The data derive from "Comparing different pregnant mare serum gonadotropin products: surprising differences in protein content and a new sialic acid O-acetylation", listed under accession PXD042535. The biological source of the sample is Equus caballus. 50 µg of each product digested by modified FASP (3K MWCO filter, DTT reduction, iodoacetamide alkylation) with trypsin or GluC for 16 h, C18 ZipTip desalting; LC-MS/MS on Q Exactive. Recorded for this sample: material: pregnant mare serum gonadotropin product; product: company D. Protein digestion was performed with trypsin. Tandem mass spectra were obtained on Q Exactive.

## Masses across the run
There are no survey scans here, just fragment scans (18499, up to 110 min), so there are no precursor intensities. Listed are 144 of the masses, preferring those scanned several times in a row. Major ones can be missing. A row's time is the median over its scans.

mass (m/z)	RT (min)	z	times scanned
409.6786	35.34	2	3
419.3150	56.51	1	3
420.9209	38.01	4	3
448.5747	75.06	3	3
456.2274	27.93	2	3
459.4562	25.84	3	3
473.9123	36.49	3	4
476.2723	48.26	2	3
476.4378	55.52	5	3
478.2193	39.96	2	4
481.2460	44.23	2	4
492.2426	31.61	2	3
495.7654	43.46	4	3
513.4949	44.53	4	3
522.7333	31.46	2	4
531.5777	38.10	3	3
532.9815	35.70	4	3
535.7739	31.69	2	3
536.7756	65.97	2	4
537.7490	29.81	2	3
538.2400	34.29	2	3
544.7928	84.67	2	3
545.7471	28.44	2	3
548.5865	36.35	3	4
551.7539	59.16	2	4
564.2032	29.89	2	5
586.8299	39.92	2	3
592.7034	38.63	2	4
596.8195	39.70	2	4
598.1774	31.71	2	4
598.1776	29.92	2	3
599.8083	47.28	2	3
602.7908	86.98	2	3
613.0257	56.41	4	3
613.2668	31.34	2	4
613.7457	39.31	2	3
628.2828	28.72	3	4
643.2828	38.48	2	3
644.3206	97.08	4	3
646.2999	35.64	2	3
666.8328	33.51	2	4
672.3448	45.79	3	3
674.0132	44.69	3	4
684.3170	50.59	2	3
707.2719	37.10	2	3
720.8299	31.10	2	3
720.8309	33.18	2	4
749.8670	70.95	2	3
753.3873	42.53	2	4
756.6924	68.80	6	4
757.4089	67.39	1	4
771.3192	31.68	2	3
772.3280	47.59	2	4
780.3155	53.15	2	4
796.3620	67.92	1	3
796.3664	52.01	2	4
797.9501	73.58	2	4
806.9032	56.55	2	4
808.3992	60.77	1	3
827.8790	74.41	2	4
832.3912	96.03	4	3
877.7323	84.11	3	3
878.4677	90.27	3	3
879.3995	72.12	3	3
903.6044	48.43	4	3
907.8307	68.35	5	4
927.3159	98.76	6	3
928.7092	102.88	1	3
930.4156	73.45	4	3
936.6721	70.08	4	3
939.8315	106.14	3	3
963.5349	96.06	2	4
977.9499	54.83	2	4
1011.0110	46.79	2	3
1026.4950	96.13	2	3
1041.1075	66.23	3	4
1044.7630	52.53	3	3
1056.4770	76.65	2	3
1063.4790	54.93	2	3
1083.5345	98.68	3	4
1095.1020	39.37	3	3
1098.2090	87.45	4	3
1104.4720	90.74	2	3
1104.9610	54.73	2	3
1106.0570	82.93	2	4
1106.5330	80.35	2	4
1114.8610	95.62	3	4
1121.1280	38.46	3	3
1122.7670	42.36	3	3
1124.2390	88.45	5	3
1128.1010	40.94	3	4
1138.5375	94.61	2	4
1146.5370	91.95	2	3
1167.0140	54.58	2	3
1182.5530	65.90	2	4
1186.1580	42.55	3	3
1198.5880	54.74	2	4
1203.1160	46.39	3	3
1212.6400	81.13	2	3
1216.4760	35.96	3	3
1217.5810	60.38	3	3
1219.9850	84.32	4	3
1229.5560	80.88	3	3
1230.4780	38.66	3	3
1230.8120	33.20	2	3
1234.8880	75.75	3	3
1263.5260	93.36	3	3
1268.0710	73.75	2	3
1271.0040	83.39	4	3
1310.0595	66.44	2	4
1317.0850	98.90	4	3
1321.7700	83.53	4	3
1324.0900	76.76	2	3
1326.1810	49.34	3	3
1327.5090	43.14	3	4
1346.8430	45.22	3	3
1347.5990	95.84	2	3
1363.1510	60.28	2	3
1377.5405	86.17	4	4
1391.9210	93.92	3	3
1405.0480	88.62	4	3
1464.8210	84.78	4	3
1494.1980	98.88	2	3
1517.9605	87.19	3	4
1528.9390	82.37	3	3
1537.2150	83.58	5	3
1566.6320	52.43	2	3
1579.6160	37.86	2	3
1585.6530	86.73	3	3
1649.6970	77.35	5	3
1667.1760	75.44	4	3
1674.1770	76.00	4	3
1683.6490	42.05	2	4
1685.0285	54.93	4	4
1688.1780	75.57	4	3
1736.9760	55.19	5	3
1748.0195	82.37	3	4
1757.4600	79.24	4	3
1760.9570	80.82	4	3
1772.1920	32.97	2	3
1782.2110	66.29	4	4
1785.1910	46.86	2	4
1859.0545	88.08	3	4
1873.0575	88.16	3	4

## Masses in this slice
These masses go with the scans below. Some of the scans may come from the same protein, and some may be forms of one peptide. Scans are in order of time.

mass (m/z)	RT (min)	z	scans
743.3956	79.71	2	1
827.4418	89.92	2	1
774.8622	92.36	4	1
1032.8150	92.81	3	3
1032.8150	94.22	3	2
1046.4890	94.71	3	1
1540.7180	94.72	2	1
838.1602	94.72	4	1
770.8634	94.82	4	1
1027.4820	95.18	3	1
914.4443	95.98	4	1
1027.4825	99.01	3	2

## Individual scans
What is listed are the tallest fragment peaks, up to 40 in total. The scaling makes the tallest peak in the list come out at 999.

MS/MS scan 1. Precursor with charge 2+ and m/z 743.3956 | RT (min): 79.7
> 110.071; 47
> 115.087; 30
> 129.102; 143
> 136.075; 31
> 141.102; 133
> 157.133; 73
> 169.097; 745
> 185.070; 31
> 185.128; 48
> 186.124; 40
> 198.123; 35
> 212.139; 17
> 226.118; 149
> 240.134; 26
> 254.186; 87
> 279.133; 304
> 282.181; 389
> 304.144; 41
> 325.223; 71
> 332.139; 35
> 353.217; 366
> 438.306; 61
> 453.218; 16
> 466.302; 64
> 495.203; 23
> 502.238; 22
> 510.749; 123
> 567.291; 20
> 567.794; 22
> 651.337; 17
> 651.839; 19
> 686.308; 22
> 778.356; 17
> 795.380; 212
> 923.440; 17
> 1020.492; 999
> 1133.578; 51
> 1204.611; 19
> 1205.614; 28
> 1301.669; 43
Top hit: ALPAIPQPVC[Carbamidomethyl]TYR
Estimated confidence: 0.99
Matched peaks: y8+ at 1020.492 | int PA at 169.097 | b3+ at 282.181 | b4+ at 353.217 | y6+ at 795.380 | int PQ at 226.118 | int PA-CO at 141.102 | y8++ at 510.749 | a3+ at 254.186 | a2+ at 157.133 | a4+ at 325.223 | b5+ at 466.302 | a5+ at 438.306 | y9+ at 1133.578 | b2+ at 185.128 | y11+ at 1301.669 | int PQ-CO at 198.123 | imm(Y) at 136.075 | y8-NH3++ at 502.238 | y9++ M+1 at 567.794 | y9++ at 567.291 | y11++ M+1 at 651.839 | y10+ at 1204.611 | y11++ at 651.337 | y7+ at 923.440 | y6-NH3+ at 778.356 | y7-H2O++ at 453.218

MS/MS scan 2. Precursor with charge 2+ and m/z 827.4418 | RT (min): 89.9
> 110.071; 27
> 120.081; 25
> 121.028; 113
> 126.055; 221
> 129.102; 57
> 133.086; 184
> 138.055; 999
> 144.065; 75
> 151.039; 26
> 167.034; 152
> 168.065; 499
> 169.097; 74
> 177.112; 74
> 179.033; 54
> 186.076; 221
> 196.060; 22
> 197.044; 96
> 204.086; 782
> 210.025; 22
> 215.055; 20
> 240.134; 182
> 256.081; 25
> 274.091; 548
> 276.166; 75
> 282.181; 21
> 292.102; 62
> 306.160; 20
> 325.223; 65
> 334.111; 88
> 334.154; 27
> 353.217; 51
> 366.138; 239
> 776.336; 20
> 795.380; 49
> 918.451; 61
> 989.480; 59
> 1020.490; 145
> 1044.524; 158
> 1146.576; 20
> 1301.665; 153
Compared with scan 1, this peptide measures about 168.09 Da heavier. Recurring here: that scan's y6+, y8+ and y11+. Moved by the same mass: scan 1's b2+ to 353.217 (b4+ here).
Top hit: PAALPAIPQPVC[Carbamidomethyl]TYR
Estimated confidence: 0.60
Matched peaks: b3+ at 240.134 | y11+ at 1301.665 | y8+ at 1020.490 | b2+ at 169.097 | a4+ at 325.223 | b4+ at 353.217 | y6+ at 795.380

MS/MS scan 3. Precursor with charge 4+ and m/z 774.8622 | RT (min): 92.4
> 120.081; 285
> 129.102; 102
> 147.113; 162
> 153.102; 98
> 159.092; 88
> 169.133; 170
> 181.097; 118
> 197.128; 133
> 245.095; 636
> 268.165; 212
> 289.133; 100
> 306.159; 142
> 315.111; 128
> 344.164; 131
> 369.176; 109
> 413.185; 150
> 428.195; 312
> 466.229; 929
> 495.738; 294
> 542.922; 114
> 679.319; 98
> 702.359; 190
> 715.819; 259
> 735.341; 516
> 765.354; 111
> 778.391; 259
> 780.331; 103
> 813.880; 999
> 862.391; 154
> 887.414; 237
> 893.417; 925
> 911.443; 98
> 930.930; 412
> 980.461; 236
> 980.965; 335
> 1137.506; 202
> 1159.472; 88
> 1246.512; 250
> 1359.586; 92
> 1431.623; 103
Top hit: LPGC[Carbamidomethyl]PPGVDPM[Oxidation]VSFPVALSC[Carbamidomethyl]HC[Carbamidomethyl]GPC[Carbamidomethyl]QIK
Estimated confidence: 0.98
Matched peaks: y14++ at 813.880 | int PPGVD at 466.229 | b9+ at 893.417 | int PM[Oxidation] at 245.095 | y19+++ at 735.341 | y16++ at 930.930 | y17++ M+1 at 980.965 | b4+ at 428.195 | imm(F) at 120.081 | y12++ at 715.819 | b8+ at 778.391 | y10+ at 1246.512 | y15++ at 887.414 | y17++ at 980.461 | b3+ at 268.165 | b11+ at 1137.506 | y6+ at 702.359 | int PV-CO at 169.133 | y1+ at 147.113 | y7+ at 862.391 | int PV at 197.128 | int PM[Oxidation]V at 344.164 | int PGC[Carbamidomethyl] at 315.111 | y14+++ at 542.922 | y13++ at 765.354 | int PGVD at 369.176 | y1-H2O+ at 129.102 | b7+ at 679.319 | y11+ at 1359.586 | y9+ at 1159.472

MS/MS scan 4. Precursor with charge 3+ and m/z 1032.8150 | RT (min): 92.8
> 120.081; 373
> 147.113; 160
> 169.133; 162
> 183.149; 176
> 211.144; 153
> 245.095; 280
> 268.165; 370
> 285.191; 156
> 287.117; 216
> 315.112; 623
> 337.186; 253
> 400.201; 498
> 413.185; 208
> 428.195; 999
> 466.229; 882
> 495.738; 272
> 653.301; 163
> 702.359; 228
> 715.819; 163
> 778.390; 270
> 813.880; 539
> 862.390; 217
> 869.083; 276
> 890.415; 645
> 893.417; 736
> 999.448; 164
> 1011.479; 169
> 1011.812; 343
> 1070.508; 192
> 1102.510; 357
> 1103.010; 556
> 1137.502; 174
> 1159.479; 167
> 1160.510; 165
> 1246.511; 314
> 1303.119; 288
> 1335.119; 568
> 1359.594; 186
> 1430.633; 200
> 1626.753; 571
Same neutral mass as scan 3, in a different charge state and at about the same time. Shared peaks include scan 3's y1+, y6+, y7+, y9+, y10+, y11+, y12++ and y14++.
Top hit: LPGC[Carbamidomethyl]PPGVDPM[Oxidation]VSFPVALSC[Carbamidomethyl]HC[Carbamidomethyl]GPC[Carbamidomethyl]QIK
Estimated confidence: 0.98
Matched peaks: b4+ at 428.195 | int PPGVD at 466.229 | b9+ at 893.417 | int PGC[Carbamidomethyl] at 315.112 | y14+ at 1626.753 | y24++ at 1335.119 | y19++ M+1 at 1103.010 | y14++ at 813.880 | a4+ at 400.201 | imm(F) at 120.081 | b3+ at 268.165 | y19++ at 1102.510 | parent-CH4SO+++ M+1 at 1011.812 | y10+ at 1246.511 | y24-CH4SO++ at 1303.119 | int PM[Oxidation] at 245.095 | b8+ at 778.390 | y6+ at 702.359 | y7+ at 862.390 | y12+ at 1430.633 | y19-CH4SO++ at 1070.508 | y11+ at 1359.594 | a2+ at 183.149 | b11+ at 1137.502 | parent-CH4SO+++ at 1011.479 | y9+ at 1159.479 | y8+ at 999.448 | y12++ at 715.819 | y1+ at 147.113 | b2+ at 211.144

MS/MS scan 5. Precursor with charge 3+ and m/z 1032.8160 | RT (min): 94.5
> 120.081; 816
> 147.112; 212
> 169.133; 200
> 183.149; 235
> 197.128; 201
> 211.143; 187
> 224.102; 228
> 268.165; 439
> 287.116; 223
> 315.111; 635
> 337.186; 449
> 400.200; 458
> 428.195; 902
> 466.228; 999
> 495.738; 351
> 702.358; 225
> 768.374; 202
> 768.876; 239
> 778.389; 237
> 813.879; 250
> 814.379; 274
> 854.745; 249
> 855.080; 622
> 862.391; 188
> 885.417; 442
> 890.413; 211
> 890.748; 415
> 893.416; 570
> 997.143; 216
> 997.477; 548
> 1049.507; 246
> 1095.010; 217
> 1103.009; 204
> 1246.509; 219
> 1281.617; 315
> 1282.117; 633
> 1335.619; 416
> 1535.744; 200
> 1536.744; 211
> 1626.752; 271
The same precursor as scan 4, but 2 min later. Shared peaks include scan 4's b8+, b9+, y1+, y6+, y7+, y10+, y14+ and y14++.
Top hit: LPGC[Carbamidomethyl]PPGVDPM[Oxidation]VSFPVALSC[Carbamidomethyl]HC[Carbamidomethyl]GPC[Carbamidomethyl]QIK
Estimated confidence: 0.90
Matched peaks: int PPGVD at 466.228 | b4+ at 428.195 | imm(F) at 120.081 | int PGC[Carbamidomethyl] at 315.111 | b9+ at 893.416 | a4+ at 400.200 | b3+ at 268.165 | y14++ M+1 at 814.379 | y14+ at 1626.752 | y14++ at 813.879 | b8+ at 778.389 | a2+ at 183.149 | y6+ at 702.358 | y10+ at 1246.509 | y1+ at 147.112 | y7+ at 862.391 | b2+ at 211.143

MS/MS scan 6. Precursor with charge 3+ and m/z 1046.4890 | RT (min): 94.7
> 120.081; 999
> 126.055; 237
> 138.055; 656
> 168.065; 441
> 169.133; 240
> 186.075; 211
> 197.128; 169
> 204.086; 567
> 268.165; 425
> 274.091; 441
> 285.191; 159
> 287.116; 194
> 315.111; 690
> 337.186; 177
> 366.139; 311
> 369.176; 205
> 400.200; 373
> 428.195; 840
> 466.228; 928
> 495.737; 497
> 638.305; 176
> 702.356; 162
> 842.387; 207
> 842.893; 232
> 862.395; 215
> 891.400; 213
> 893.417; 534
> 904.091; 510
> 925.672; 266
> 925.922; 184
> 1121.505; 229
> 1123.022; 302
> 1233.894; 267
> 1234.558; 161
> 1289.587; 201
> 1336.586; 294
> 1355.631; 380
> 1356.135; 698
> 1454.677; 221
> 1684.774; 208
Top hit: LPGC[Carbamidomethyl]PPGVDPMVSFPVALSC[Carbamidomethyl]H[Carbamidomethyl]C[Carbamidomethyl]GPC[Carbamidomethyl]QIK
Estimated confidence: 0.35
Matched peaks: imm(F) at 120.081 | int PPGVD at 466.228 | b4+ at 428.195 | y24++ M+1 at 1356.135 | int PGC[Carbamidomethyl] at 315.111 | b9+ at 893.417 | b3+ at 268.165 | y24++ at 1355.631 | a4+ at 400.200 | y19++ at 1123.022 | y14++ M+1 at 842.893 | b11+ at 1121.505 | b14+ at 1454.677 | y7+ at 862.395 | y14++ at 842.387 | int PGVD at 369.176 | b13-H2O+ at 1289.587 | y6+ at 702.356

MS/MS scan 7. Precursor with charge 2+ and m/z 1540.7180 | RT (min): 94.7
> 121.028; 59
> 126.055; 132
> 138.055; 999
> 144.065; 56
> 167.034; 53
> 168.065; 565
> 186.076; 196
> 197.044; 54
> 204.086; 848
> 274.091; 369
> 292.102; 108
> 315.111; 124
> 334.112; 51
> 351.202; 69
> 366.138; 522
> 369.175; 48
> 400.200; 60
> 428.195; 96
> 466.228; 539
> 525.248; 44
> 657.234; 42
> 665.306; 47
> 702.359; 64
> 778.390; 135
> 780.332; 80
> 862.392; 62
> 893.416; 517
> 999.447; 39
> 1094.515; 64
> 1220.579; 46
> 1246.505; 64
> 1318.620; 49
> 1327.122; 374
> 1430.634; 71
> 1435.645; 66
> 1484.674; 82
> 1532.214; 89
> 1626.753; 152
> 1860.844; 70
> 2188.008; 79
Compared with scan 3, this peptide measures about 16.00 Da lighter. Shared peaks include scan 3's b4+, b8+, b9+, y6+, y7+ and y10+.
Top hit: LPGC[Carbamidomethyl]PPGVDPMVSFPVALSC[Carbamidomethyl]HC[Carbamidomethyl]GPC[Carbamidomethyl]QIK
Estimated confidence: 0.90
Matched peaks: int PPGVD at 466.228 | b9+ at 893.416 | y24++ at 1327.122 | y14+ at 1626.753 | b8+ at 778.390 | int PGC[Carbamidomethyl] at 315.111 | b4+ at 428.195 | parent-NH3++ at 1532.214 | y19+ at 2188.008 | y12+ at 1430.634 | y16+ at 1860.844 | int PPGV at 351.202 | y26++ at 1435.645 | y6+ at 702.359 | y19++ at 1094.515 | y10+ at 1246.505 | y7+ at 862.392 | a4+ at 400.200 | int PGVD at 369.175 | b12+ at 1220.579 | b5+ at 525.248 | y8+ at 999.447

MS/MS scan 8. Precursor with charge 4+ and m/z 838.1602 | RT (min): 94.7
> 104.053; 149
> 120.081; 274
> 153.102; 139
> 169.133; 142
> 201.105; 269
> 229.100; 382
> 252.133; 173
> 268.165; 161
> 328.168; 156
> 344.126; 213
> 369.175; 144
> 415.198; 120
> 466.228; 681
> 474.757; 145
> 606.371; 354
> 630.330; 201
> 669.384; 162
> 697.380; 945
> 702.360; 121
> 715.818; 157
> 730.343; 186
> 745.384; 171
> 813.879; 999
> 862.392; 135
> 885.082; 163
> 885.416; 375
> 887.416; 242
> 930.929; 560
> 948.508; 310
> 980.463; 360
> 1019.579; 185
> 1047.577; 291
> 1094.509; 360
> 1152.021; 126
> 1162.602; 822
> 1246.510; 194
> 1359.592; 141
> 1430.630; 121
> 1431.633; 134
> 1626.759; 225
Relative to scan 7, the neutral mass is about 269.19 Da heavier. Recurring here: scan 7's y6+, y7+, y10+, y12+, y14+ and y19++. Shifted by that mass: that scan's b4+ to 697.380 (b6+ here), b8+ to 1047.577 (b10+ here), b9+ to 1162.602 (b11+ here).
Top hit: IRLPGC[Carbamidomethyl]PPGVDPMVSFPVALSC[Carbamidomethyl]HC[Carbamidomethyl]GPC[Carbamidomethyl]QIK
Estimated confidence: 0.90
Matched peaks: y14++ at 813.879 | b6+ at 697.380 | b11+ at 1162.602 | int PPGVD at 466.228 | y16++ at 930.929 | int PM at 229.100 | y24+++ M+1 at 885.416 | y19++ at 1094.509 | y17++ at 980.463 | b9+ at 948.508 | b10+ at 1047.577 | imm(F) at 120.081 | int PM-CO at 201.105 | y15++ at 887.416 | y14+ at 1626.759 | int DPM at 344.126 | b12++ at 630.330 | y10+ at 1246.510 | a10+ at 1019.579 | int PPG at 252.133 | b14++ at 745.384 | y24+++ at 885.082 | a6+ at 669.384 | int LPG at 268.165 | y12++ at 715.818 | int PMV at 328.168 | imm(M) at 104.053 | b9++ at 474.757 | int PGVD at 369.175 | y11+ at 1359.592 | y7+ at 862.392 | y12+ M+1 at 1431.633 | y20++ at 1152.021 | y12+ at 1430.630 | y6+ at 702.360 | int PMVS at 415.198

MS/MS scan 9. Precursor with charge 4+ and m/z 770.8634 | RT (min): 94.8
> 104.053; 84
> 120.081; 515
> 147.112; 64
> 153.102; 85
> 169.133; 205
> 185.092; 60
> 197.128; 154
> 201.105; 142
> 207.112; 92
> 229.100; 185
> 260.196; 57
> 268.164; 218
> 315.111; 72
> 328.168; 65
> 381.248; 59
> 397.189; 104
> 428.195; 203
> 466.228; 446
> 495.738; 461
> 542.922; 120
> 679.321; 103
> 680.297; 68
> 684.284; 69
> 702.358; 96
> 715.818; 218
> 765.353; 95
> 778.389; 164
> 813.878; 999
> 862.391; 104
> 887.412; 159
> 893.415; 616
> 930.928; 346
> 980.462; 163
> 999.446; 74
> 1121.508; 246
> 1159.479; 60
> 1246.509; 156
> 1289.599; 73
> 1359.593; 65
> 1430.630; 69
The same neutral mass as scan 7, at another charge and at about the same time. The peaks in common include that scan's b4+, b8+, b9+, y6+, y7+, y8+, y10+ and y12+.
Top hit: LPGC[Carbamidomethyl]PPGVDPMVSFPVALSC[Carbamidomethyl]HC[Carbamidomethyl]GPC[Carbamidomethyl]QIK
Estimated confidence: 0.98
Matched peaks: y14++ at 813.878 | b9+ at 893.415 | imm(F) at 120.081 | int PPGVD at 466.228 | y16++ at 930.928 | b11+ at 1121.508 | y12++ at 715.818 | b3+ at 268.164 | int PV-CO at 169.133 | b4+ at 428.195 | int PM at 229.100 | b8+ at 778.389 | y17++ at 980.462 | y15++ at 887.412 | y10+ at 1246.509 | int PV at 197.128 | int PM-CO at 201.105 | y14+++ at 542.922 | y7+ at 862.391 | b7+ at 679.321 | y6+ at 702.358 | y13++ at 765.353 | imm(M) at 104.053 | y8+ at 999.446 | b13-H2O+ at 1289.599 | int PGC[Carbamidomethyl] at 315.111 | y12+ at 1430.630 | y11++ at 680.297 | int PMV at 328.168 | y11+ at 1359.593 | y1+ at 147.112 | y9+ at 1159.479 | int PVAL at 381.248 | y2+ at 260.196

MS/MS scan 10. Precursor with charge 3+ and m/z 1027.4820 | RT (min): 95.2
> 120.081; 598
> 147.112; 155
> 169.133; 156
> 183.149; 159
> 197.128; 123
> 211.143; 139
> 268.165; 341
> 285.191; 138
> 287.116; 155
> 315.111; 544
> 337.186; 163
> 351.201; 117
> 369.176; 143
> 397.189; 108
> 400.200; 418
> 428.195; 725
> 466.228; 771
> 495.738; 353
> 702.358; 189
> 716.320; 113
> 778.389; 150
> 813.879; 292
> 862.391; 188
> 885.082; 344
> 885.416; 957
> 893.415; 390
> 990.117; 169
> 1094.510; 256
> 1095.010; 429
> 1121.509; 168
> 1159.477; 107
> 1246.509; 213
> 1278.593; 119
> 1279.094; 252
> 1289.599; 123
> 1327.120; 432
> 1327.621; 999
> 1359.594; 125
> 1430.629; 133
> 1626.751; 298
Same neutral mass as scan 9, at another charge and at about the same time. Recurring here: that scan's y1+, y6+, y7+, y9+, y10+, y11+, y12+ and y14++.
Top hit: LPGC[Carbamidomethyl]PPGVDPMVSFPVALSC[Carbamidomethyl]HC[Carbamidomethyl]GPC[Carbamidomethyl]QIK
Estimated confidence: 0.98
Matched peaks: y24++ M+1 at 1327.621 | int PPGVD at 466.228 | b4+ at 428.195 | imm(F) at 120.081 | int PGC[Carbamidomethyl] at 315.111 | y24++ at 1327.120 | y19++ M+1 at 1095.010 | a4+ at 400.200 | b9+ at 893.415 | b3+ at 268.165 | y14+ at 1626.751 | y14++ at 813.879 | y19++ at 1094.510 | y23++ M+1 at 1279.094 | y10+ at 1246.509 | y6+ at 702.358 | y7+ at 862.391 | b11+ at 1121.509 | a2+ at 183.149 | int PV-CO at 169.133 | y1+ at 147.112 | b8+ at 778.389 | int PGVD at 369.176 | b2+ at 211.143 | y12+ at 1430.629 | y11+ at 1359.594 | int PV at 197.128 | b13-H2O+ at 1289.599 | y23++ at 1278.593 | int PPGV at 351.201 | y9+ at 1159.477

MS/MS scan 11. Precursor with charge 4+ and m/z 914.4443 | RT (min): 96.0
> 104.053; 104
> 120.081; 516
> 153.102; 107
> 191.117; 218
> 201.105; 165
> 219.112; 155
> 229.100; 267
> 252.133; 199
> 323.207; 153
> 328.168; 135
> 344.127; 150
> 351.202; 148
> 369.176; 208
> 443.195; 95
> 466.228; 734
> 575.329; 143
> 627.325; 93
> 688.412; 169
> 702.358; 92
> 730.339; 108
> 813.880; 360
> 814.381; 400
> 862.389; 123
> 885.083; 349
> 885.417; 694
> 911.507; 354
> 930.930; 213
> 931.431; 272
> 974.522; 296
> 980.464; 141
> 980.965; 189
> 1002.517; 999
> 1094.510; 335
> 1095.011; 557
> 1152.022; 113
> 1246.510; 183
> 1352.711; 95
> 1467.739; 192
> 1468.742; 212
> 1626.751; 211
Compared with scan 8, the neutral mass is about 305.14 Da heavier. Recurring here: scan 8's y10+, y14+, y14++, y16++, y17++, y19++, y20++ and y24+++. Shifted by that mass, divided by the ion's charge: that scan's b6+ to 1002.517 (b9+ here), b9++ to 627.325 (b12++ here), b10+ to 1352.711 (b13+ here), b11+ to 1467.739 (b14+ here).
Top hit: FASIRLPGC[Carbamidomethyl]PPGVDPMVSFPVALSC[Carbamidomethyl]HC[Carbamidomethyl]GPC[Carbamidomethyl]QIK
Estimated confidence: 0.90
Matched peaks: b9+ at 1002.517 | int PPGVD at 466.228 | y24+++ M+1 at 885.417 | y19++ M+1 at 1095.011 | imm(F) at 120.081 | y14++ M+1 at 814.381 | y14++ at 813.880 | y24+++ at 885.083 | y19++ at 1094.510 | a9+ at 974.522 | y16++ M+1 at 931.431 | int PM at 229.100 | a2+ at 191.117 | y16++ at 930.930 | b14+ M+1 at 1468.742 | y14+ at 1626.751 | int PGVD at 369.176 | int PPG at 252.133 | b14+ at 1467.739 | y17++ M+1 at 980.965 | y10+ at 1246.510 | b6+ at 688.412 | int PM-CO at 201.105 | b2+ at 219.112 | int DPM at 344.127 | int PPGV at 351.202 | b5+ at 575.329 | y17++ at 980.464 | int PMV at 328.168 | y7+ at 862.389 | y20++ at 1152.022 | imm(M) at 104.053 | int VDPM at 443.195 | b13+ at 1352.711 | b12++ at 627.325 | y6+ at 702.358

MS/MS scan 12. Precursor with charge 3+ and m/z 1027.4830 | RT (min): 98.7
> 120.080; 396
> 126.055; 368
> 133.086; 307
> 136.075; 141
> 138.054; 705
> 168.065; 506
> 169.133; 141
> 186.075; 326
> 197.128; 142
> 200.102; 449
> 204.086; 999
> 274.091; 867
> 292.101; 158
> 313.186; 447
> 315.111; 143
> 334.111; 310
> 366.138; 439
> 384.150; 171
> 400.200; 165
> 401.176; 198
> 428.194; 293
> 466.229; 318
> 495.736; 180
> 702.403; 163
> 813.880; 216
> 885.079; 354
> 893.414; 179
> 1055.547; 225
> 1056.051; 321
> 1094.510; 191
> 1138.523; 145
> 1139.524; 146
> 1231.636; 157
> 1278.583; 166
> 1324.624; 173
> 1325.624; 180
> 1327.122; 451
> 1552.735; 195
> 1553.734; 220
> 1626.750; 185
The same neutral mass as scan 9, in a different charge state, but 4 min later. The peaks in common include scan 9's b4+, b9+ and y14++.
Top hit: LPGC[Carbamidomethyl]PPGVDPMVSFPVALSC[Carbamidomethyl]HC[Carbamidomethyl]GPC[Carbamidomethyl]QIK
Estimated confidence: 0.60
Matched peaks: y24++ at 1327.122 | imm(F) at 120.080 | b4+ at 428.194 | y14++ at 813.880 | y19++ at 1094.510 | y14+ at 1626.750 | b9+ at 893.414 | y23++ at 1278.583 | a4+ at 400.200

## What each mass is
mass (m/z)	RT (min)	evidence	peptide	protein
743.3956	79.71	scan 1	ALPAIPQPVC[Carbamidomethyl]TYR	LHB
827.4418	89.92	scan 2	PAALPAIPQPVC[Carbamidomethyl]TYR (uncertain)	LHB, if the peptide is right
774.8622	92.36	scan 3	LPGC[Carbamidomethyl]PPGVDPM[Oxidation]VSFPVALSC[Carbamidomethyl]HC[Carbamidomethyl]GPC[Carbamidomethyl]QIK	LHB
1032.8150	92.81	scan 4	LPGC[Carbamidomethyl]PPGVDPM[Oxidation]VSFPVALSC[Carbamidomethyl]HC[Carbamidomethyl]GPC[Carbamidomethyl]QIK	LHB
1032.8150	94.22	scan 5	LPGC[Carbamidomethyl]PPGVDPM[Oxidation]VSFPVALSC[Carbamidomethyl]HC[Carbamidomethyl]GPC[Carbamidomethyl]QIK	LHB
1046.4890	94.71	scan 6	LPGC[Carbamidomethyl]PPGVDPMVSFPVALSC[Carbamidomethyl]H[Carbamidomethyl]C[Carbamidomethyl]GPC[Carbamidomethyl]QIK (only a guess)	LHB, if the peptide is right
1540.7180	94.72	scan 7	LPGC[Carbamidomethyl]PPGVDPMVSFPVALSC[Carbamidomethyl]HC[Carbamidomethyl]GPC[Carbamidomethyl]QIK	LHB
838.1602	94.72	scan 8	IRLPGC[Carbamidomethyl]PPGVDPMVSFPVALSC[Carbamidomethyl]HC[Carbamidomethyl]GPC[Carbamidomethyl]QIK	LHB
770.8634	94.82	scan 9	LPGC[Carbamidomethyl]PPGVDPMVSFPVALSC[Carbamidomethyl]HC[Carbamidomethyl]GPC[Carbamidomethyl]QIK	LHB
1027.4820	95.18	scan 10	LPGC[Carbamidomethyl]PPGVDPMVSFPVALSC[Carbamidomethyl]HC[Carbamidomethyl]GPC[Carbamidomethyl]QIK	LHB
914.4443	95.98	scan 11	FASIRLPGC[Carbamidomethyl]PPGVDPMVSFPVALSC[Carbamidomethyl]HC[Carbamidomethyl]GPC[Carbamidomethyl]QIK	LHB
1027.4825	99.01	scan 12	LPGC[Carbamidomethyl]PPGVDPMVSFPVALSC[Carbamidomethyl]HC[Carbamidomethyl]GPC[Carbamidomethyl]QIK (uncertain)	LHB, if the peptide is right

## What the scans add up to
- Scans 1, 3, 4, 5, 7, 8, 9, 10 and 11: 4 peptides of Lutropin/choriogonadotropin subunit beta (LHB, P08751). These scans cover residues 68-80 and 84-116 of its 169 residues. Scans 2, 6 and 12 may belong here too.